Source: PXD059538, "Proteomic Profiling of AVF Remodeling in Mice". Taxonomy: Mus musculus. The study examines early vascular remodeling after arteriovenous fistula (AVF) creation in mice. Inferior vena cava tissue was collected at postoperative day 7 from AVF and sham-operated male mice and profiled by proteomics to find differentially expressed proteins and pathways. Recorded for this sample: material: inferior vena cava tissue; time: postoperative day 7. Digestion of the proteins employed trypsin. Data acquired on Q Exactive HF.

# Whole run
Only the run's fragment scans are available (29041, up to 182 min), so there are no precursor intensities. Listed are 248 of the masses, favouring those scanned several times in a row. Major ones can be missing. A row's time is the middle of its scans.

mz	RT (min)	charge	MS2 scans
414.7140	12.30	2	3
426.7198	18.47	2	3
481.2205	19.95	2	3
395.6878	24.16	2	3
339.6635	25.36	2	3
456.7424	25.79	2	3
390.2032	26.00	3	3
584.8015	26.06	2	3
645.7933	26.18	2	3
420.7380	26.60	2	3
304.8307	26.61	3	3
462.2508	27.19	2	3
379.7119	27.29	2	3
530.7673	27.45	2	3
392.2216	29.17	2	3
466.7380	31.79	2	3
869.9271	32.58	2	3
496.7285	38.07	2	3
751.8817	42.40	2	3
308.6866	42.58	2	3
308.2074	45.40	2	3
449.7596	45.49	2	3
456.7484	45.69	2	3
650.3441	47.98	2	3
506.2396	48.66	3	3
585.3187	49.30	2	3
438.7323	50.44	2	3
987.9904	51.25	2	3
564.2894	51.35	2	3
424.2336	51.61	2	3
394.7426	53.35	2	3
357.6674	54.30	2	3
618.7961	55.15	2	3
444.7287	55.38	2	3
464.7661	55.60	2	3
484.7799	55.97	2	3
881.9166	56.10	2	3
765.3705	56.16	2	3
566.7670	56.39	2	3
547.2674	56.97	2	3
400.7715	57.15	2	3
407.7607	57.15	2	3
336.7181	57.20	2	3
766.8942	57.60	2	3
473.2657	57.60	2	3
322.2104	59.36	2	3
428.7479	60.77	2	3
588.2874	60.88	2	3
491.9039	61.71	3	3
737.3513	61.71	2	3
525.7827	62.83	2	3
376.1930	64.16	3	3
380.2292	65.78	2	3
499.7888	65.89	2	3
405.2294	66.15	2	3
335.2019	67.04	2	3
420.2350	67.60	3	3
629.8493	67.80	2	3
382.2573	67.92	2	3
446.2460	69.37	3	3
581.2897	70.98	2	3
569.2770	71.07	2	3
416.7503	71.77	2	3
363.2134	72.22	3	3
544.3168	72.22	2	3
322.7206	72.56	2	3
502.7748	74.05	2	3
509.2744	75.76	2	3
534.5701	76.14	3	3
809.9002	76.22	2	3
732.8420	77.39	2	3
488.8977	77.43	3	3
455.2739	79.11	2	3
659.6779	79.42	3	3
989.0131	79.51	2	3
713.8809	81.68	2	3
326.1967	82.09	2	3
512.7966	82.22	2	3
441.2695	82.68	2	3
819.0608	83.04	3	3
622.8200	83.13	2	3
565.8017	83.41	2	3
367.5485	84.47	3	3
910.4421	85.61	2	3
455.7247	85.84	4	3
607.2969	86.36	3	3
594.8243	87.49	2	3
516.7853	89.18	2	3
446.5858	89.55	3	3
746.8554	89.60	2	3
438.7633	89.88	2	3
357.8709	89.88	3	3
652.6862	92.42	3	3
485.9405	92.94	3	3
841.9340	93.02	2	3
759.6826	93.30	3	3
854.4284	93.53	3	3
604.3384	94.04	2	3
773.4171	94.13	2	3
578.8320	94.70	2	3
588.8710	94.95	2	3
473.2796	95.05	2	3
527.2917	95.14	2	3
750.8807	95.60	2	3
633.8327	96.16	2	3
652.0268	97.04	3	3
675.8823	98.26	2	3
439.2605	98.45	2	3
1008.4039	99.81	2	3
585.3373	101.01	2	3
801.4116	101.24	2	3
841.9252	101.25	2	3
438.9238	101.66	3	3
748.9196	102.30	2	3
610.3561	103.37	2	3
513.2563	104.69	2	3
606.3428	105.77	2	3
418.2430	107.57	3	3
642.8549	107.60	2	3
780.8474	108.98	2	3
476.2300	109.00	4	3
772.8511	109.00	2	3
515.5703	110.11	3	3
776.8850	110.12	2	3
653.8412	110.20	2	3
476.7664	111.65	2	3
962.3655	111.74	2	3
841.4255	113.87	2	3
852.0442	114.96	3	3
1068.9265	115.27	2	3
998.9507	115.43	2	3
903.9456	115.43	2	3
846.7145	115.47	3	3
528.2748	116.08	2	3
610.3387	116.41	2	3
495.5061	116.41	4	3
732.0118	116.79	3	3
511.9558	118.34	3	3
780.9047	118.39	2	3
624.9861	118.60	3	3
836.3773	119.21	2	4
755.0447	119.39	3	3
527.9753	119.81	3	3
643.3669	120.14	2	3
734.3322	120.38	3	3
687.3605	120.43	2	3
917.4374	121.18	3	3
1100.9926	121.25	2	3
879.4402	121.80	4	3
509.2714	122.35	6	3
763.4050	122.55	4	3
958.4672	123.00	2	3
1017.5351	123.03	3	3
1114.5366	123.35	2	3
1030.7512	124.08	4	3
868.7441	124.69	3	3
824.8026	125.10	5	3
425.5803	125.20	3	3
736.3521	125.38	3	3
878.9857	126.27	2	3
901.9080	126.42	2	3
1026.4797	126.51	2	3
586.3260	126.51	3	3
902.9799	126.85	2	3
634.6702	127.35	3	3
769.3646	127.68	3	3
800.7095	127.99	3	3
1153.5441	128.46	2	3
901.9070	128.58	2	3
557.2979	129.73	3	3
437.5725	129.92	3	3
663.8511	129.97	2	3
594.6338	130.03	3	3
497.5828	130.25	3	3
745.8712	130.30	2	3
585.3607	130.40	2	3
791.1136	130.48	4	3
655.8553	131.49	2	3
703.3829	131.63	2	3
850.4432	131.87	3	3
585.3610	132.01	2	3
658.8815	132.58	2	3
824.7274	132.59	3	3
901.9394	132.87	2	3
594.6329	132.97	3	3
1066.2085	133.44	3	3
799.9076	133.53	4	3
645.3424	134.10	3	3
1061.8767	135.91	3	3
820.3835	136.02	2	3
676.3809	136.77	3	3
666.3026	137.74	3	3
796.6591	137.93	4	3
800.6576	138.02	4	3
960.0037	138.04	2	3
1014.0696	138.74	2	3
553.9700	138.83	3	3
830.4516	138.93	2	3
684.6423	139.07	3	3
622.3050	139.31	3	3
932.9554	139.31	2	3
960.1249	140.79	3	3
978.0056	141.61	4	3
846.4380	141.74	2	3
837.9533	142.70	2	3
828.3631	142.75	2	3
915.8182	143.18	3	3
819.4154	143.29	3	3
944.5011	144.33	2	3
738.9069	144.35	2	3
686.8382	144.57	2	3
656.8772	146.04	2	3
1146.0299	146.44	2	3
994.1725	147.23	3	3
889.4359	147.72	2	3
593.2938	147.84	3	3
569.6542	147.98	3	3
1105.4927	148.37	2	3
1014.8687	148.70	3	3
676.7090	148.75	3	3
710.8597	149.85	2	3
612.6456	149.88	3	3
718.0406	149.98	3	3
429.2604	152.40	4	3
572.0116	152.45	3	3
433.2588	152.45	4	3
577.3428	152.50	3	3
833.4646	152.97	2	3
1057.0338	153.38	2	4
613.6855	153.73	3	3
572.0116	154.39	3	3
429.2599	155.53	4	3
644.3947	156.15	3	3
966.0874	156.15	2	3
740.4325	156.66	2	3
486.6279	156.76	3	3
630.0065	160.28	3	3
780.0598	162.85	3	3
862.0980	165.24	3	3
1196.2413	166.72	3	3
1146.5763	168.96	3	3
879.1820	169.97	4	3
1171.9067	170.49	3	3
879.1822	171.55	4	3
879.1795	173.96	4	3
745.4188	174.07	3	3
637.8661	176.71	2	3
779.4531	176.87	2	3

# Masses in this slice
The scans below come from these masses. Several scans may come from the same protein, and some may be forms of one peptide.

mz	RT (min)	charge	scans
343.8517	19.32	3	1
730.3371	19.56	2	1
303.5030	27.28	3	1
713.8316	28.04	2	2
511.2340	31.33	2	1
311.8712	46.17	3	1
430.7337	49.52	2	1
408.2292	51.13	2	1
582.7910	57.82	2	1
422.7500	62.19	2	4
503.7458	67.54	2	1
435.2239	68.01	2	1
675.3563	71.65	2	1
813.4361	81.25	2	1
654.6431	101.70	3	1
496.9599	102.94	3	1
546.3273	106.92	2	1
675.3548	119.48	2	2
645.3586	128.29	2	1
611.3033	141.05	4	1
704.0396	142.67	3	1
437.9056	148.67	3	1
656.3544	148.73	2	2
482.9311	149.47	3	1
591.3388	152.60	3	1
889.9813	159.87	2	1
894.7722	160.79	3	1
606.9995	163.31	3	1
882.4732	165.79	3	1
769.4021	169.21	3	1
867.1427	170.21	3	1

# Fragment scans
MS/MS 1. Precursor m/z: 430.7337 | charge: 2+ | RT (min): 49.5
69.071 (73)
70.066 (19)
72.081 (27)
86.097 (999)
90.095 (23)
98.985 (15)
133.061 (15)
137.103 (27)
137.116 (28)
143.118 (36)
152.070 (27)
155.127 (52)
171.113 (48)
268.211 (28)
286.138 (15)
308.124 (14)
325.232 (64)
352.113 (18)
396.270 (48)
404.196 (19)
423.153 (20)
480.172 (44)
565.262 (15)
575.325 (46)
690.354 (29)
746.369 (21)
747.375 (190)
Peptide: IGDKNWK (0.75)
Protein: Cytoskeleton-associated protein 5 (Ckap5, A2AGT5), if the peptide is right
Annotation: 86.097 immonium L/I, 747.375 y6, 171.113 b2, 575.325 y4, 143.118 a2, 690.354 y5, 286.138 b3

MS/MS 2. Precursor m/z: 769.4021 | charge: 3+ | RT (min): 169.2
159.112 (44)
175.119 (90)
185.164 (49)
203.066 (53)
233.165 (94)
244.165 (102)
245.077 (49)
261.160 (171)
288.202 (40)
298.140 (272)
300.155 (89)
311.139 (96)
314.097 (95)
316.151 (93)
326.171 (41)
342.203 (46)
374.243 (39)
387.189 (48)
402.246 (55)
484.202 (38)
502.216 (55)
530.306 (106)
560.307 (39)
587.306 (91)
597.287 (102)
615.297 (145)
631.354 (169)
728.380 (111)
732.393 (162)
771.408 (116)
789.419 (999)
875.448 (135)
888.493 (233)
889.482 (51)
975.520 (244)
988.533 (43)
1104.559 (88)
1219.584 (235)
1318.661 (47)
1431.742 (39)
Peptide: DSLADLIFLVDESVGTTQNLR (0.99)
Protein: Collagen alpha-5(VI) chain (Col6a5, A6H584)
Annotation: 789.419 y7, 298.140 b3-H2O, 975.520 y9, 1219.584 y11, 888.493 y8, 261.160 internal IF, 631.354 y5, 732.393 y6, 615.297 b6, 875.448 b8, 771.408 y7-H2O, 728.380 b7, 530.306 y4, 597.287 b6-H2O, 233.165 internal IF-CO, 316.151 b3, 587.306 a6, 175.119 y1, 300.155 internal LAD, 1104.559 y10, 402.246 y3, 502.216 b5, 203.066 b2, 245.077 internal DE, 387.189 b4, 1318.661 y12, 342.203 internal DLI, 988.533 b9, 288.202 y2, 1431.742 y13, 374.243 internal LIF, 484.202 b5-H2O

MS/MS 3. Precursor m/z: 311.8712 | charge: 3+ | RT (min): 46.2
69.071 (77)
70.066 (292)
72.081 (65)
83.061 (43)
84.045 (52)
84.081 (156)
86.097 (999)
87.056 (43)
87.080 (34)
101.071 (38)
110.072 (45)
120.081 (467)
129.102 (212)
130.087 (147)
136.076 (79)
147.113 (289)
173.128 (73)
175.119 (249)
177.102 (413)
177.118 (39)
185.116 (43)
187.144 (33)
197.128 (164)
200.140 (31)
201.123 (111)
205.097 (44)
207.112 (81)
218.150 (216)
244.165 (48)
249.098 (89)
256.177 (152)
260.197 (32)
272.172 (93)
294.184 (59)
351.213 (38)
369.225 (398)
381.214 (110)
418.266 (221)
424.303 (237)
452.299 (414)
Peptide: RVPVIPPR (0.99)
Protein: Prolargin (Prelp, Q9JK53)
Annotation: 86.097 immonium L/I, 120.081 b2-NH3++, 452.299 b4, 369.225 y3, 70.066 immonium P, 175.119 y1, 424.303 a4, 197.128 internal VP, 256.177 b2, 272.172 y2, 72.081 immonium V, 185.116 y3++, 177.118 b3++, 351.213 y3-H2O

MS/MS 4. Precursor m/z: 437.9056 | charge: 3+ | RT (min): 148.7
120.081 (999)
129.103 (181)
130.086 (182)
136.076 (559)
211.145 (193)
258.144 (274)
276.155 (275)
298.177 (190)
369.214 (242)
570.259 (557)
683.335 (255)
Peptide: LPSLAFLYMEK (0.99)
Protein: Prolargin (Prelp, Q9JK53)
Annotation: 120.081 immonium F, 136.076 immonium Y, 570.259 y4, 276.155 y2, 258.144 y2-H2O, 683.335 y5, 369.214 internal PSLA, 211.145 b2, 298.177 b3, 130.086 y1-NH3, 129.103 y1-H2O

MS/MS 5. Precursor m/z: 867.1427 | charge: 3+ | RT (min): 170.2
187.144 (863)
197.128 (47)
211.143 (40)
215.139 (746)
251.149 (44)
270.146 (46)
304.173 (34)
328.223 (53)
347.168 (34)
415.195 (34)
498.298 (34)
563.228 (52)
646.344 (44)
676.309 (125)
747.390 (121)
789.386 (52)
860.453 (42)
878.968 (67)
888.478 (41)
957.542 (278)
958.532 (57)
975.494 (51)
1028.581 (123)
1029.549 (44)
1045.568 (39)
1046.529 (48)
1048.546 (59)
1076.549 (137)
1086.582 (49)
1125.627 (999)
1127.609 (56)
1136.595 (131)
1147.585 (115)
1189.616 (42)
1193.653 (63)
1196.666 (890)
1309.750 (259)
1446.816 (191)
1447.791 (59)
Peptide: TLITSVLDYFHIAPAPLTSVLGDR (0.99)
Protein: Collagen alpha-5(VI) chain (Col6a5, A6H584)
Annotation: 1125.627 y11, 1196.666 y12, 187.144 a2, 215.139 b2, 957.542 y9, 1309.750 y13, 1446.816 y14, 1136.595 y21++, 1028.581 y10, 747.390 y7, 878.968 y16++, 1127.609 y21-H2O++, 328.223 b3, 563.228 internal DYFH, 197.128 b2-H2O, 646.344 y6, 251.149 internal HI, 211.143 internal PL, 347.168 y3, 498.298 b5-H2O

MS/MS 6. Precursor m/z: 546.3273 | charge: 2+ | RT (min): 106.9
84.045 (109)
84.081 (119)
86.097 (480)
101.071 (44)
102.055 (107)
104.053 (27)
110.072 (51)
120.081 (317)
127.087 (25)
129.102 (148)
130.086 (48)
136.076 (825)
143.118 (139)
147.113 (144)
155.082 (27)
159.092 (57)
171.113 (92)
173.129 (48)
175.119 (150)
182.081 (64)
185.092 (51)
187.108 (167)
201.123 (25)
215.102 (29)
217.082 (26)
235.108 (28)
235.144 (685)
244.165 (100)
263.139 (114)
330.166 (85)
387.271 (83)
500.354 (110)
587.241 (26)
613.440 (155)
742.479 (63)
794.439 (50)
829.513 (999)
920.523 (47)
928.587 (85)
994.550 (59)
Peptide: YVSELILVR (0.99)
Protein: Platelet-derived growth factor receptor beta (Pdgfrb, P05622)
Annotation: 829.513 y7, 136.076 immonium Y, 235.144 a2, 86.097 immonium L/I, 187.108 internal VS, 613.440 y5, 175.119 y1, 263.139 b2, 500.354 y4, 84.045 immonium E-H2O, 102.055 immonium E, 330.166 internal SEL, 928.587 y8, 387.271 y3, 742.479 y6, 217.082 internal SE

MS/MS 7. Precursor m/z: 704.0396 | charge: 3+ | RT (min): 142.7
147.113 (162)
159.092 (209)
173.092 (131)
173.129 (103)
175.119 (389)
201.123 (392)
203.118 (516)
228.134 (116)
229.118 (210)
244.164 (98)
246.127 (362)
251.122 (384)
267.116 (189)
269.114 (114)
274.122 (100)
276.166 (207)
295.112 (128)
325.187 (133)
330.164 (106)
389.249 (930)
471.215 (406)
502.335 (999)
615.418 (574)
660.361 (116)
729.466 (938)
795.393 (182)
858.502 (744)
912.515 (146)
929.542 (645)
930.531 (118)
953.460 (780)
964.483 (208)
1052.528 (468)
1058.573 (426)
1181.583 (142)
Peptide: WFHPNITGVEAENLLLTR (0.99)
Protein: Tyrosine-protein phosphatase non-receptor type 11 (Ptpn11, P35235)
Annotation: 502.335 y4, 729.466 y6, 389.249 y3, 953.460 b8, 858.502 y7, 929.542 y8, 615.418 y5, 1052.528 b9, 1058.573 y9, 471.215 b3, 201.123 internal VE-CO, 175.119 y1, 229.118 internal VE, 159.092 immonium W, 276.166 y2, 795.393 b6, 912.515 y8-NH3, 1181.583 b10, 325.187 internal PNI, 228.134 internal NI

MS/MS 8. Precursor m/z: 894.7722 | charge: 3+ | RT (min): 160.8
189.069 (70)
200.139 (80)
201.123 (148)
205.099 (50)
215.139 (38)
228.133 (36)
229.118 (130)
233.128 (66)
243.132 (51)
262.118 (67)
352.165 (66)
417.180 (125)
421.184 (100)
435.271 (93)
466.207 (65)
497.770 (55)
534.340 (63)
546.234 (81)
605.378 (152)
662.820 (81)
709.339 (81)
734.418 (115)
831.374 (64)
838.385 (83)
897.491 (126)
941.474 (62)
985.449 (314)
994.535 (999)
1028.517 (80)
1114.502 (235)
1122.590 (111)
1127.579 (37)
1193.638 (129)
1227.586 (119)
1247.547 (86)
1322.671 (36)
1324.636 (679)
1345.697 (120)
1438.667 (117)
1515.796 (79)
Peptide: GMLDIGDESLTDLEAQPYEAVFLR (0.99)
Protein: Endoplasmic reticulum protein SC65 (P3h4, Q8K2B0)
Annotation: 994.535 y8, 1114.502 b11-H2O, 605.378 y5, 201.123 internal SL, 229.118 internal LD, 1193.638 y10, 897.491 y7, 417.180 b4, 734.418 y6, 1122.590 y9, 435.271 y3, 1247.547 b12, 189.069 b2, 534.340 y4, 497.770 y8++, 243.132 internal LE, 215.139 internal LT, 1322.671 y11

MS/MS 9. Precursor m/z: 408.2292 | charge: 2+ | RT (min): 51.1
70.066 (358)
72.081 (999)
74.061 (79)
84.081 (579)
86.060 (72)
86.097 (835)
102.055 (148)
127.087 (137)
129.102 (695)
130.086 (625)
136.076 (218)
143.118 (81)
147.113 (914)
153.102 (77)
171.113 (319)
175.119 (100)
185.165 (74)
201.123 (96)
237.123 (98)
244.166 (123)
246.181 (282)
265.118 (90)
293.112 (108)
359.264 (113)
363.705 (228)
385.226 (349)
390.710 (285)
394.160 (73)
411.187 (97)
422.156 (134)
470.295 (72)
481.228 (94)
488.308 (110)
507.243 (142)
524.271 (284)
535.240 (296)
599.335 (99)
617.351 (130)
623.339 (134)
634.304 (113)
Peptide: TPEEVLK (0.98)
Protein: E3 ubiquitin-protein ligase DTX4 (Dtx4, Q6PDK8)
Annotation: 72.081 immonium V, 147.113 y1, 86.097 immonium L/I, 129.102 y1-H2O, 130.086 y1-NH3, 84.081 immonium K-NH3, 70.066 immonium P, 171.113 a2, 102.055 immonium E, 617.351 y5, 359.264 y3, 488.308 y4, 599.335 y5-H2O, 74.061 a1, 470.295 y4-H2O

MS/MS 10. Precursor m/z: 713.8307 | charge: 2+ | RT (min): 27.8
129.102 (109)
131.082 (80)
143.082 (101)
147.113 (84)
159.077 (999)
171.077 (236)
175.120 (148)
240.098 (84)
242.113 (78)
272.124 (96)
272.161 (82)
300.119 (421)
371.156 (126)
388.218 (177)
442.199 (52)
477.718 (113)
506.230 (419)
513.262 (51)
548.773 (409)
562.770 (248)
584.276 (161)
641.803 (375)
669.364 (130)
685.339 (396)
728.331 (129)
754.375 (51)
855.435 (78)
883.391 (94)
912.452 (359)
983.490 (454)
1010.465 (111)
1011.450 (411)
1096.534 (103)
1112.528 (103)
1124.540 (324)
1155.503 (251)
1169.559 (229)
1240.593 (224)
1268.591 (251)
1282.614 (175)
Peptide: unassigned

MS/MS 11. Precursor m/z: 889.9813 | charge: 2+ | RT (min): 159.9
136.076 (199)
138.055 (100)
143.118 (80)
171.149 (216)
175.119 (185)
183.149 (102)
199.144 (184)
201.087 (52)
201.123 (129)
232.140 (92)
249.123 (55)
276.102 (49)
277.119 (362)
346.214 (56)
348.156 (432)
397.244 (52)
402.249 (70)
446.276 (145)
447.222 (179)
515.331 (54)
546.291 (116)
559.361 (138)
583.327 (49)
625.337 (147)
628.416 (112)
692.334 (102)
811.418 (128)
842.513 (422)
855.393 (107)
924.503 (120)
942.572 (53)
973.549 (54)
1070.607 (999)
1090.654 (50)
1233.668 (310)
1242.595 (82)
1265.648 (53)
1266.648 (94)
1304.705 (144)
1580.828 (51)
Peptide: VVFEAYPMPSVLWLK (0.99)
Protein: Platelet-derived growth factor receptor beta (Pdgfrb, P05622)
Annotation: 1070.607 y9, 348.156 internal FEA, 842.513 y7, 277.119 internal FE, 1233.668 y10, 171.149 a2, 136.076 immonium Y, 199.144 b2, 447.222 internal VFEA, 625.337 internal PMPSVL, 446.276 y3, 1304.705 y11, 559.361 y4, 546.291 b5, 346.214 b3, 249.123 internal FE-CO, 973.549 y8, 201.087 internal EA, 397.244 internal PSVL, 1580.828 y13, 583.327 internal PSVLW
Further peaks fit a co-eluting peptide: VTAQSTNSEETIEGEFNTVLLAVGR (3+), giving 175.119 y1, 201.123 b2, 232.140 y2, 402.249 y4, 515.331 y5, 628.416 y6, 942.572 y9

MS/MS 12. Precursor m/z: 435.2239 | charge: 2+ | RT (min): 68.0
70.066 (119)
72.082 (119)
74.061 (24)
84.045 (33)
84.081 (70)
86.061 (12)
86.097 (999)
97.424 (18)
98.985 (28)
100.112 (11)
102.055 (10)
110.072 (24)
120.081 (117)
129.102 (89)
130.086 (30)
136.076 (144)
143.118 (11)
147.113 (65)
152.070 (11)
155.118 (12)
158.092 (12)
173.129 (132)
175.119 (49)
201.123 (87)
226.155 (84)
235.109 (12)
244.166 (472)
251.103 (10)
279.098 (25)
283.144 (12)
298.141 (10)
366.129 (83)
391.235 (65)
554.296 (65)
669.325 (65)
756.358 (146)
Peptide: no confident match

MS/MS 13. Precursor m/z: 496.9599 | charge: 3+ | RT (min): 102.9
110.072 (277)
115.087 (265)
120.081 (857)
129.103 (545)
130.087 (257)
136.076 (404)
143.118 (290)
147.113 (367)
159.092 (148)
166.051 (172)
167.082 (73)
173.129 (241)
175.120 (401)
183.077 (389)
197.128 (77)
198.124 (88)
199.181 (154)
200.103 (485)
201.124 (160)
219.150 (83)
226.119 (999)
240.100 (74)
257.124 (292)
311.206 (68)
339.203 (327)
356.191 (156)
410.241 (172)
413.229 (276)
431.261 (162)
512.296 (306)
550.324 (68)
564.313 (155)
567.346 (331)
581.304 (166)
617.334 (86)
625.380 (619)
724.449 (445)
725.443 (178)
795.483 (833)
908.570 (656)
Peptide: AQGVPQIAVLVTHR (0.99)
Protein: Collagen alpha-5(VI) chain (Col6a5, A6H584)
Annotation: 226.119 internal PQ, 795.483 y7, 908.570 y8, 625.380 y5, 200.103 b2, 724.449 y6, 175.120 y1, 183.077 b2-NH3, 567.346 y10++, 339.203 internal PQI, 512.296 y4, 257.124 b3, 110.072 immonium H, 413.229 y3, 173.129 internal VT-CO, 410.241 internal PQIA, 581.304 b6, 201.124 internal VT, 356.191 b4, 198.124 internal PQ-CO, 197.128 internal VP, 240.100 b3-NH3

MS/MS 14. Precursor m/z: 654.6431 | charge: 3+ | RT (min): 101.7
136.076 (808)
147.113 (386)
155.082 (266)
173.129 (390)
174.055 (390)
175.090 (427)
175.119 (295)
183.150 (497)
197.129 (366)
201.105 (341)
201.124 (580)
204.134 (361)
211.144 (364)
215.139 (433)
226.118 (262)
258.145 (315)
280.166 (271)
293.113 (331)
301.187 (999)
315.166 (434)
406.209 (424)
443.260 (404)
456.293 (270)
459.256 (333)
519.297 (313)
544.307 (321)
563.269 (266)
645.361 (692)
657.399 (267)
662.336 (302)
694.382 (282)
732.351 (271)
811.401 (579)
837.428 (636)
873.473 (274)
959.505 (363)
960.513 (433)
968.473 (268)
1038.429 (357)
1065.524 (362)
Peptide: MAQPAHASDEIYEIMQK (0.90)
Protein: Platelet-derived growth factor receptor beta (Pdgfrb, P05622)
Annotation: 136.076 immonium Y, 811.401 y6, 175.090 a2, 406.209 y3, 147.113 y1, 1038.429 b10, 258.145 y2-NH3, 519.297 y4, 732.351 y12++

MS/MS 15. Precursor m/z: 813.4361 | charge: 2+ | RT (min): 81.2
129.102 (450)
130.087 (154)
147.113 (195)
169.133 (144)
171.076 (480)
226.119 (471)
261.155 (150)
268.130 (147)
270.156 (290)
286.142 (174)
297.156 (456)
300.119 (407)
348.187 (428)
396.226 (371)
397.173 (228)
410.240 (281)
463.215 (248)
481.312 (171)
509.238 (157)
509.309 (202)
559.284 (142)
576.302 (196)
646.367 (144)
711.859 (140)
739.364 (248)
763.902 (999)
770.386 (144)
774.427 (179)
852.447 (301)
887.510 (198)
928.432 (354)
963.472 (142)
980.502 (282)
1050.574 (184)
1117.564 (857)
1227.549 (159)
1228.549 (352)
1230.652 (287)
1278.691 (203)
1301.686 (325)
Peptide: VPQAIHQLYLDSNK (0.99)
Protein: Prolargin (Prelp, Q9JK53)
Annotation: 763.902 y13++, 1117.564 y9, 226.119 internal PQ, 297.156 internal PQA, 129.102 y1-H2O, 348.187 y3, 396.226 b4, 1301.686 y11, 852.447 y7, 1230.652 y10, 980.502 y8, 410.240 internal PQAI, 739.364 y6, 463.215 y4, 1278.691 b11, 509.309 b5, 887.510 b8, 576.302 y5, 147.113 y1, 1050.574 b9, 774.427 b7, 481.312 a5, 130.087 y1-NH3, 261.155 y2, 646.367 b6, 169.133 a2, 963.472 y8-NH3, 559.284 y9++

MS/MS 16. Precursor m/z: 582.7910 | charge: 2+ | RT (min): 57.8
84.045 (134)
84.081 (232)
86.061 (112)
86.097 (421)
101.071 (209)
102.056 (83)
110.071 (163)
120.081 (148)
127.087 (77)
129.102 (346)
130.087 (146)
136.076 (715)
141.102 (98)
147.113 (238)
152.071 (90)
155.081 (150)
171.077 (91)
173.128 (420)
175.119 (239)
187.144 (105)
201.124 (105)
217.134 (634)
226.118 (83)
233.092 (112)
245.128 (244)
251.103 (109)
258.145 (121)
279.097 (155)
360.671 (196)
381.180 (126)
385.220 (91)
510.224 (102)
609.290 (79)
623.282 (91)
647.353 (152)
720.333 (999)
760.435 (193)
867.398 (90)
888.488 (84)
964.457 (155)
Peptide: TVPFPTSC(+57.02)QK (0.99)
Protein: Collagen alpha-5(VI) chain (Col6a5, A6H584)
Annotation: 720.333 y6, 173.128 a2, 129.102 y1-H2O, 147.113 y1, 84.081 immonium K-NH3, 101.071 immonium Q, 360.671 y6++, 964.457 y8, 120.081 immonium F, 130.087 y1-NH3, 84.045 immonium Q-NH3, 258.145 y2-NH3, 201.124 b2, 623.282 y5, 867.398 y7

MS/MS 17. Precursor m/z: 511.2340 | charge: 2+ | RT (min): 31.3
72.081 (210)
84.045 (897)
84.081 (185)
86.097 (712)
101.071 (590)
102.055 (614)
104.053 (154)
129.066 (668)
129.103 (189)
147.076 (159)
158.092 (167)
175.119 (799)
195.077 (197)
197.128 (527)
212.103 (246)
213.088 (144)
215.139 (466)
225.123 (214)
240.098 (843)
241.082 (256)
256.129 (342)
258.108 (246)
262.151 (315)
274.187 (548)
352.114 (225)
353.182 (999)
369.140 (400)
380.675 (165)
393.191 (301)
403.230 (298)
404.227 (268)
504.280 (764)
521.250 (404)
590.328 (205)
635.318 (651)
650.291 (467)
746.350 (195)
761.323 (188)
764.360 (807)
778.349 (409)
Peptide: EQEMTEVR (0.99)
Protein: Lamin-B2 (Lmnb2, P21619)
Annotation: 84.045 immonium E-H2O, 240.098 b2-H2O, 764.360 y6, 175.119 y1, 504.280 y4, 635.318 y5, 102.055 a1, 101.071 immonium Q, 274.187 y2, 369.140 b3-H2O, 403.230 y3, 241.082 b2-NH3, 258.108 b2, 72.081 immonium V, 746.350 y6-H2O, 158.092 y1-NH3, 104.053 immonium M

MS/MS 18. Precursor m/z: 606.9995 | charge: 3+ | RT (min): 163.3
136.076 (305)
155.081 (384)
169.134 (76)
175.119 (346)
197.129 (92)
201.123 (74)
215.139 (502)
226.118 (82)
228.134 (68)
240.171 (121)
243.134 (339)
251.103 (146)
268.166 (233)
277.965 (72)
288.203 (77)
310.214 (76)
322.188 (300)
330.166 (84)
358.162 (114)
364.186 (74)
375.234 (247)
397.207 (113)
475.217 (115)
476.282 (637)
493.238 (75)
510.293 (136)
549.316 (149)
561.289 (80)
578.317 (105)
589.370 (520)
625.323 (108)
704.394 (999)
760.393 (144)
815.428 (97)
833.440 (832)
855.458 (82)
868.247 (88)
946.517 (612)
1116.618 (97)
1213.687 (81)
Peptide: LESYLPGILEDITSIR (0.99)
Protein: Collagen alpha-5(VI) chain (Col6a5, A6H584)
Annotation: 704.394 y6, 833.440 y7, 476.282 y4, 946.517 y8, 589.370 y5, 215.139 a2, 155.081 internal PG, 175.119 y1, 243.134 b2, 136.076 immonium Y, 375.234 y3, 268.166 internal LPG, 251.103 internal SY, 760.393 b7, 510.293 internal PGILE, 475.217 b4-H2O, 358.162 internal LED, 625.323 internal PGILED, 1116.618 y10, 815.428 y7-H2O, 330.166 b3, 855.458 b8-H2O, 1213.687 y11, 288.203 y2, 493.238 b4, 201.123 internal SI, 364.186 internal SYL

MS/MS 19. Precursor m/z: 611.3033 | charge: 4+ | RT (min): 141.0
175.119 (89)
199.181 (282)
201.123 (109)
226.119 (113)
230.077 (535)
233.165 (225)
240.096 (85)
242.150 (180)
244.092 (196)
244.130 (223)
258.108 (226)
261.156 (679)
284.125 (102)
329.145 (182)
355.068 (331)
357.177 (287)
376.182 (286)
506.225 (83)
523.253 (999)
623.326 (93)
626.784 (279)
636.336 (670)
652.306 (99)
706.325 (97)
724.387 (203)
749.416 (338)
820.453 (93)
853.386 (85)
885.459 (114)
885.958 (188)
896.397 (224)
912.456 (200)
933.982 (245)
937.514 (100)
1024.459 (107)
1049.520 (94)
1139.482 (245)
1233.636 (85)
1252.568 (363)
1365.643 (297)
Peptide: IDQLEC(+57.02)DHQLIQEALIFDNK (0.99)
Protein: Alpha-actinin-1 (Actn1, Q7TPR4)
Annotation: 523.253 y4, 261.156 y2, 636.336 y5, 230.077 internal DN, 1252.568 b10, 749.416 y6, 1365.643 b11, 357.177 b3, 376.182 y3, 626.784 b10++, 1139.482 b9, 258.108 internal QE, 244.130 y2-NH3, 244.092 internal DQ, 329.145 internal QEA, 242.150 internal QL, 201.123 a2, 820.453 y7, 240.096 internal QE-H2O, 506.225 y4-NH3

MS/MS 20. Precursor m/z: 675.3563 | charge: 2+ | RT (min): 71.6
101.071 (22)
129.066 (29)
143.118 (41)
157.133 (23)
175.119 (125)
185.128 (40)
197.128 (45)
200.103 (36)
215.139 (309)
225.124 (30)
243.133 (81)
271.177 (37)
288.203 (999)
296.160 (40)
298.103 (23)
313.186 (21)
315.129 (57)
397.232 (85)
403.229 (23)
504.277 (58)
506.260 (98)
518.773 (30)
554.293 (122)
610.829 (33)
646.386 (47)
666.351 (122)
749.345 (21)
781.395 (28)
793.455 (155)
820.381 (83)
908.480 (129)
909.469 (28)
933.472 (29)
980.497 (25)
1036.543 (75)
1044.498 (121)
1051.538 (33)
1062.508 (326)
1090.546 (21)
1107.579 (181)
Peptide: QEVVLNYESLR (0.55)
Protein: GRIP and coiled-coil domain-containing protein 2 (Gcc2, Q8CHG3), if the peptide is right
Annotation: 288.203 y2, 1062.508 b9, 175.119 y1, 666.351 prec-H2O++, 1044.498 b9-H2O, 504.277 y4, 271.177 y2-NH3, 101.071 a1

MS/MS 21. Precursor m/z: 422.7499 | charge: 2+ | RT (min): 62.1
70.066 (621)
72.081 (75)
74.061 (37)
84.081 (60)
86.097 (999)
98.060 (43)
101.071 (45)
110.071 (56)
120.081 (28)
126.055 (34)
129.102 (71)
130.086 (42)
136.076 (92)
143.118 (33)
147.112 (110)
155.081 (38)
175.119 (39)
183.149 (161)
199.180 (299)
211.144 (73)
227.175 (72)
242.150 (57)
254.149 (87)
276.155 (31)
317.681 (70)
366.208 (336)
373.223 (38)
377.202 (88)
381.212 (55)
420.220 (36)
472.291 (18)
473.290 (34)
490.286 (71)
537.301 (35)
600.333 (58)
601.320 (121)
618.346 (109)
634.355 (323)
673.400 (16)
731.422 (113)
Peptide: IPPGVFSK (0.99)
Protein: Prolargin (Prelp, Q9JK53)
Annotation: 86.097 immonium L/I, 70.066 immonium P, 366.208 y7++, 634.355 y6, 183.149 a2, 147.112 y1, 254.149 internal PGV, 72.081 immonium V, 211.144 b2, 129.102 y1-H2O, 317.681 y6++, 84.081 immonium K-NH3, 381.212 y3, 130.086 y1-NH3, 155.081 internal PG, 537.301 y5, 120.081 immonium F

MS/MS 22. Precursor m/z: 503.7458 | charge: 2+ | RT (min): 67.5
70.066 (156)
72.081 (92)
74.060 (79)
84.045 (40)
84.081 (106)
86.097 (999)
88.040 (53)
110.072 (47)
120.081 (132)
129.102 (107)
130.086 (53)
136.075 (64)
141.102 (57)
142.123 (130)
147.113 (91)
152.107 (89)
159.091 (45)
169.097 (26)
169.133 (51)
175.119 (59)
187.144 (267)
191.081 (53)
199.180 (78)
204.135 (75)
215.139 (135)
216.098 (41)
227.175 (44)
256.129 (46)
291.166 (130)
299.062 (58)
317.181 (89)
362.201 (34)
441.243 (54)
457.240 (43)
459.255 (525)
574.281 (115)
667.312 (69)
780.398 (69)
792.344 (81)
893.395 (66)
Peptide: no confident match

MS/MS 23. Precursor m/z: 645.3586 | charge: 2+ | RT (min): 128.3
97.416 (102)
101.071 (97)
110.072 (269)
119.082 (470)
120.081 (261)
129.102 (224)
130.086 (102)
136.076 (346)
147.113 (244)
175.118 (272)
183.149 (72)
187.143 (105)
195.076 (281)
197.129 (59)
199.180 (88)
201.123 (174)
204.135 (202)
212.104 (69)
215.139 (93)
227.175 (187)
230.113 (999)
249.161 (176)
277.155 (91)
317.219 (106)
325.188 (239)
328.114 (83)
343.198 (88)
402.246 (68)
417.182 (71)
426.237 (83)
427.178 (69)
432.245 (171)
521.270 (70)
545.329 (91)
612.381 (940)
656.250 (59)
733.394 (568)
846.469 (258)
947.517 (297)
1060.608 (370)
Peptide: TQLTIGMLDLGK (0.99)
Protein: Collagen alpha-5(VI) chain (Col6a5, A6H584)
Annotation: 230.113 b2, 733.394 y7, 1060.608 y10, 947.517 y9, 846.469 y8, 147.113 y1, 325.188 b3-H2O, 129.102 y1-H2O, 204.135 y2, 432.245 y4, 317.219 y3, 187.143 internal LT-CO, 130.086 y1-NH3, 101.071 immonium Q, 215.139 internal LT, 545.329 y5, 343.198 b3, 426.237 b4-H2O, 417.182 internal GMLD, 212.104 b2-H2O, 197.129 internal LT-H2O

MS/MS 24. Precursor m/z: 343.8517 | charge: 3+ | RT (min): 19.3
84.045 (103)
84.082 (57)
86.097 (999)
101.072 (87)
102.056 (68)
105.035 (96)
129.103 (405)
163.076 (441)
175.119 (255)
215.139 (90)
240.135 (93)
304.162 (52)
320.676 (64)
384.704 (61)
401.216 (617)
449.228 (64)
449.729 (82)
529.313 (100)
Peptide: TIWEVPER (0.98)
Protein: Mitogen-activated protein kinase 14 (Mapk14, P47811)
Annotation: 86.097 immonium L/I, 401.216 b3, 175.119 y1, 84.045 immonium E-H2O, 215.139 b2, 102.056 immonium E, 304.162 y2

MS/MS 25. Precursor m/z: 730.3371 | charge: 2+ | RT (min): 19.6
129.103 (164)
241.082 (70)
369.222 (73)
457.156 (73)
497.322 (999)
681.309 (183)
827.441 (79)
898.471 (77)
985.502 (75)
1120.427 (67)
Peptide: EEDTSAGTGDPPRK (0.90)
Protein: Ubiquitin carboxyl-terminal hydrolase 5 (Usp5, P56399)
Annotation: 497.322 y4, 129.103 y1-H2O, 827.441 y8, 898.471 y9, 985.502 y10, 457.156 b4-H2O, 241.082 b2-H2O

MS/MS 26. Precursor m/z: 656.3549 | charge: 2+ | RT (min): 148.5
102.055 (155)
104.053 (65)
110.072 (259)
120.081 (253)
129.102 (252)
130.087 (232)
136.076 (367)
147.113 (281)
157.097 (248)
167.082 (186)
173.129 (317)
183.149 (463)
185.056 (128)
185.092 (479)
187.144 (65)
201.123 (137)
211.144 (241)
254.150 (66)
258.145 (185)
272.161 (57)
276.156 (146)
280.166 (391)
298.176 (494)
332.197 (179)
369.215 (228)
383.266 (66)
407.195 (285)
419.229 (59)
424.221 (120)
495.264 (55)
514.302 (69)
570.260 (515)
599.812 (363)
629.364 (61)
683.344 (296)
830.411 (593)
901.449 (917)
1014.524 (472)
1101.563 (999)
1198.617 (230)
The same neutral mass as scan 4, at another charge and at about the same time. Recurring here: scan 4's b2, b3, y2, y4 and y5.
Peptide: LPSLAFLYMEK (0.99)
Protein: Prolargin (Prelp, Q9JK53)
Annotation: 1101.563 y9, 901.449 y7, 830.411 y6, 570.260 y4, 298.176 b3, 185.092 internal PS, 1014.524 y8, 183.149 a2, 280.166 b3-H2O, 136.076 immonium Y, 599.812 y10++, 173.129 internal SL-CO, 683.344 y5, 407.195 y3, 147.113 y1, 120.081 immonium F, 129.102 y1-H2O, 157.097 internal PS-CO, 211.144 b2, 130.087 y1-NH3, 1198.617 y10, 369.215 internal PSLA, 167.082 internal PS-H2O, 258.145 y2-H2O, 332.197 internal LAF, 102.055 immonium E, 276.156 y2, 201.123 internal SL, 424.221 internal FLY, 254.150 internal SLA-H2O, 104.053 immonium M, 629.364 b6, 419.229 internal SLAF, 272.161 internal SLA

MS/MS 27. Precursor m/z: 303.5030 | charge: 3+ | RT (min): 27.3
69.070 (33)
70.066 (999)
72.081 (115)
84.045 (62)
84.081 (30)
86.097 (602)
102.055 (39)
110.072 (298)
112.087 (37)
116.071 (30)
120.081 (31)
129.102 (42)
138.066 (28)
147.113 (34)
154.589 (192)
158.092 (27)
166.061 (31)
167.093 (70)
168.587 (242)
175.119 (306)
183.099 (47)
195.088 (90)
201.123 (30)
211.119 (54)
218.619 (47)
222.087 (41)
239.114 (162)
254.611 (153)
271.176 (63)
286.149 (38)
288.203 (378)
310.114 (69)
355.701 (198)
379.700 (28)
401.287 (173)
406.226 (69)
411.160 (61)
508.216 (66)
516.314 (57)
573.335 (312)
Peptide: PTHGDIIR (0.90)
Annotation: 70.066 immonium P, 86.097 immonium L/I, 288.203 y2, 573.335 y5, 175.119 y1, 110.072 immonium H, 168.587 b3++, 355.701 y6++, 401.287 y3, 239.114 internal TH, 254.611 b5++, 195.088 internal HG, 167.093 internal HG-CO, 406.226 y7++, 310.114 internal HGD, 508.216 b5, 271.176 y2-NH3, 411.160 internal THGD, 516.314 y4, 211.119 internal TH-CO, 112.087 immonium R-NH3, 158.092 y1-NH3

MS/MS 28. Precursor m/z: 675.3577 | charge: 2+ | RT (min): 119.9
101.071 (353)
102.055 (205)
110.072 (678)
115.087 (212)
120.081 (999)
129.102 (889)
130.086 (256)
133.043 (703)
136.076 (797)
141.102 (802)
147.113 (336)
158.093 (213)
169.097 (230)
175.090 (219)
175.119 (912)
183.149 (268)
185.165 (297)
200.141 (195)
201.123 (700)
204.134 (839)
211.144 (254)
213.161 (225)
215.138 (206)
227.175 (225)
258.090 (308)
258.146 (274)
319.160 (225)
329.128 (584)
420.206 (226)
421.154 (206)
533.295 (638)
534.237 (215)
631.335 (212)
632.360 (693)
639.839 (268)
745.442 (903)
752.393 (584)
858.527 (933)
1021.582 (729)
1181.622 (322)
Peptide: APC(+57.02)YLIVLTDGK (0.99)
Protein: Collagen alpha-5(VI) chain (Col6a5, A6H584)
Annotation: 858.527 y8, 745.442 y7, 129.102 y1-H2O, 204.134 y2, 141.102 a2, 136.076 immonium Y, 1021.582 y9, 133.043 immonium C(cam), 632.360 y6, 533.295 y5, 329.128 b3, 147.113 y1, 1181.622 y10, 258.090 internal PC(+57.02), 185.165 internal IV-CO, 639.839 y11++, 130.086 y1-NH3, 169.097 b2, 420.206 y4, 213.161 internal IV, 227.175 internal LI, 319.160 y3, 534.237 internal PC(+57.02)YL, 631.335 y11-NH3++, 421.154 internal PC(+57.02)Y, 215.138 internal LT

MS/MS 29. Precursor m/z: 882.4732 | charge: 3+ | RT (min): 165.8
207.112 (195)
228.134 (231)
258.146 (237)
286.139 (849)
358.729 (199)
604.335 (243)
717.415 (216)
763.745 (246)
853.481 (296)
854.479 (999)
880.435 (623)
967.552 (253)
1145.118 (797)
Peptide: DGLAPPSPSLVSDLLSELHISEIQK (0.90)
Protein: Protein bicaudal D homolog 2 (Bicd2, Q921C5)
Annotation: 854.479 y7, 286.139 b3, 1145.118 y21++, 967.552 y8, 604.335 y5, 258.146 a3, 717.415 y6

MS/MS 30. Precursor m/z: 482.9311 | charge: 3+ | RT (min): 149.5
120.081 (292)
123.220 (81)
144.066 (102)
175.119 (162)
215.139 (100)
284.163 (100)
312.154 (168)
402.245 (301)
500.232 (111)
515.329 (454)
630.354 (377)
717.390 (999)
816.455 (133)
Peptide: DTITSIVSDLNIR (0.99)
Protein: Collagen alpha-5(VI) chain (Col6a5, A6H584)
Annotation: 717.390 y6, 515.329 y4, 630.354 y5, 402.245 y3, 312.154 b3-H2O, 175.119 y1, 816.455 y7, 500.232 b5-H2O, 215.139 internal TI

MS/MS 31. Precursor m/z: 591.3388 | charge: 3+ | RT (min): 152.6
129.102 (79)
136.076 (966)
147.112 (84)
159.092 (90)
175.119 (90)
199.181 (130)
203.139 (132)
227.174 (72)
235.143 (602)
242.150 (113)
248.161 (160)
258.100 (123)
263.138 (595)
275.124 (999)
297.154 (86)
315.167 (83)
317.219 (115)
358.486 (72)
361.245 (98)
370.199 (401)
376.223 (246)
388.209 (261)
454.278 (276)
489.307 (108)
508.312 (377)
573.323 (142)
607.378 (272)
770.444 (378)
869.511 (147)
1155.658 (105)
Peptide: VYLIQGTQVYVFLTK (0.99)
Protein: Hemopexin (Hpx, Q91X72)
Annotation: 136.076 immonium Y, 235.143 a2, 263.138 b2, 770.444 y6, 508.312 y4, 607.378 y5, 376.223 b3, 248.161 y2, 869.511 y7, 199.181 internal LI-CO, 242.150 internal IQ, 489.307 b4, 361.245 y3, 147.112 y1, 129.102 y1-H2O, 227.174 internal LI

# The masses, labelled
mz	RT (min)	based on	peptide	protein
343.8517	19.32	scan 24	TIWEVPER	Mapk14
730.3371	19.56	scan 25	EEDTSAGTGDPPRK	Usp5
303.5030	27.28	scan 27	PTHGDIIR	-
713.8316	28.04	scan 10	unlabelled	-
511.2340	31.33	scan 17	EQEMTEVR	Lmnb2
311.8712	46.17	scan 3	RVPVIPPR	Prelp
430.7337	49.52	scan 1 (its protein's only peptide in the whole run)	IGDKNWK (uncertain)	Ckap5, if the peptide is right (rests on one peptide)
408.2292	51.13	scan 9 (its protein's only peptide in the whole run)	TPEEVLK	Dtx4 (rests on one peptide)
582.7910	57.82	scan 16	TVPFPTSC(+57.02)QK	Col6a5
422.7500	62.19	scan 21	IPPGVFSK	Prelp
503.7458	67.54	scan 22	unlabelled	-
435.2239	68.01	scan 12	unlabelled	-
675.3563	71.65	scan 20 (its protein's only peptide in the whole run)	QEVVLNYESLR (uncertain)	Gcc2, if the peptide is right (rests on one peptide)
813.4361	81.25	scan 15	VPQAIHQLYLDSNK	Prelp
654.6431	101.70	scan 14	MAQPAHASDEIYEIMQK	Pdgfrb
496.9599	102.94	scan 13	AQGVPQIAVLVTHR	Col6a5
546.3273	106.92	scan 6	YVSELILVR	Pdgfrb
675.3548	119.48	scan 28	APC(+57.02)YLIVLTDGK	Col6a5
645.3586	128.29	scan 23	TQLTIGMLDLGK	Col6a5
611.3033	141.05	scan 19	IDQLEC(+57.02)DHQLIQEALIFDNK	Actn1
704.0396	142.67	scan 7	WFHPNITGVEAENLLLTR	Ptpn11
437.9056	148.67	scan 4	LPSLAFLYMEK	Prelp
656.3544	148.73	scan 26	LPSLAFLYMEK	Prelp
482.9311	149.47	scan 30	DTITSIVSDLNIR	Col6a5
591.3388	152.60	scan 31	VYLIQGTQVYVFLTK	Hpx
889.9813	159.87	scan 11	VVFEAYPMPSVLWLK	Pdgfrb
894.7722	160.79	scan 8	GMLDIGDESLTDLEAQPYEAVFLR	P3h4
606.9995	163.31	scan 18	LESYLPGILEDITSIR	Col6a5
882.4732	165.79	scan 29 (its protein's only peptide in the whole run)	DGLAPPSPSLVSDLLSELHISEIQK	Bicd2 (rests on one peptide)
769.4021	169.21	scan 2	DSLADLIFLVDESVGTTQNLR	Col6a5
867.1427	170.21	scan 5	TLITSVLDYFHIAPAPLTSVLGDR	Col6a5

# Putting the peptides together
- Scans 2, 5, 13, 16, 18, 23, 28 and 30: 8 peptides of Collagen alpha-5(VI) chain (Col6a5, A6H584). These scans cover residues 254-284, 367-380, 575-586, 1249-1264, 1393-1404, 1811-1823 and 2343-2366 of its 2640 residues.
- Scans 3, 4, 15, 21 and 26: 4 peptides of Prolargin (Prelp, Q9JK53). These scans cover residues 92-99, 145-155, 182-189 and 236-249 of its 378 residues.
- Scans 6, 11 and 14: 3 peptides of Platelet-derived growth factor receptor beta (Pdgfrb, P05622). These scans cover residues 337-351, 376-384 and 922-938 of its 1098 residues.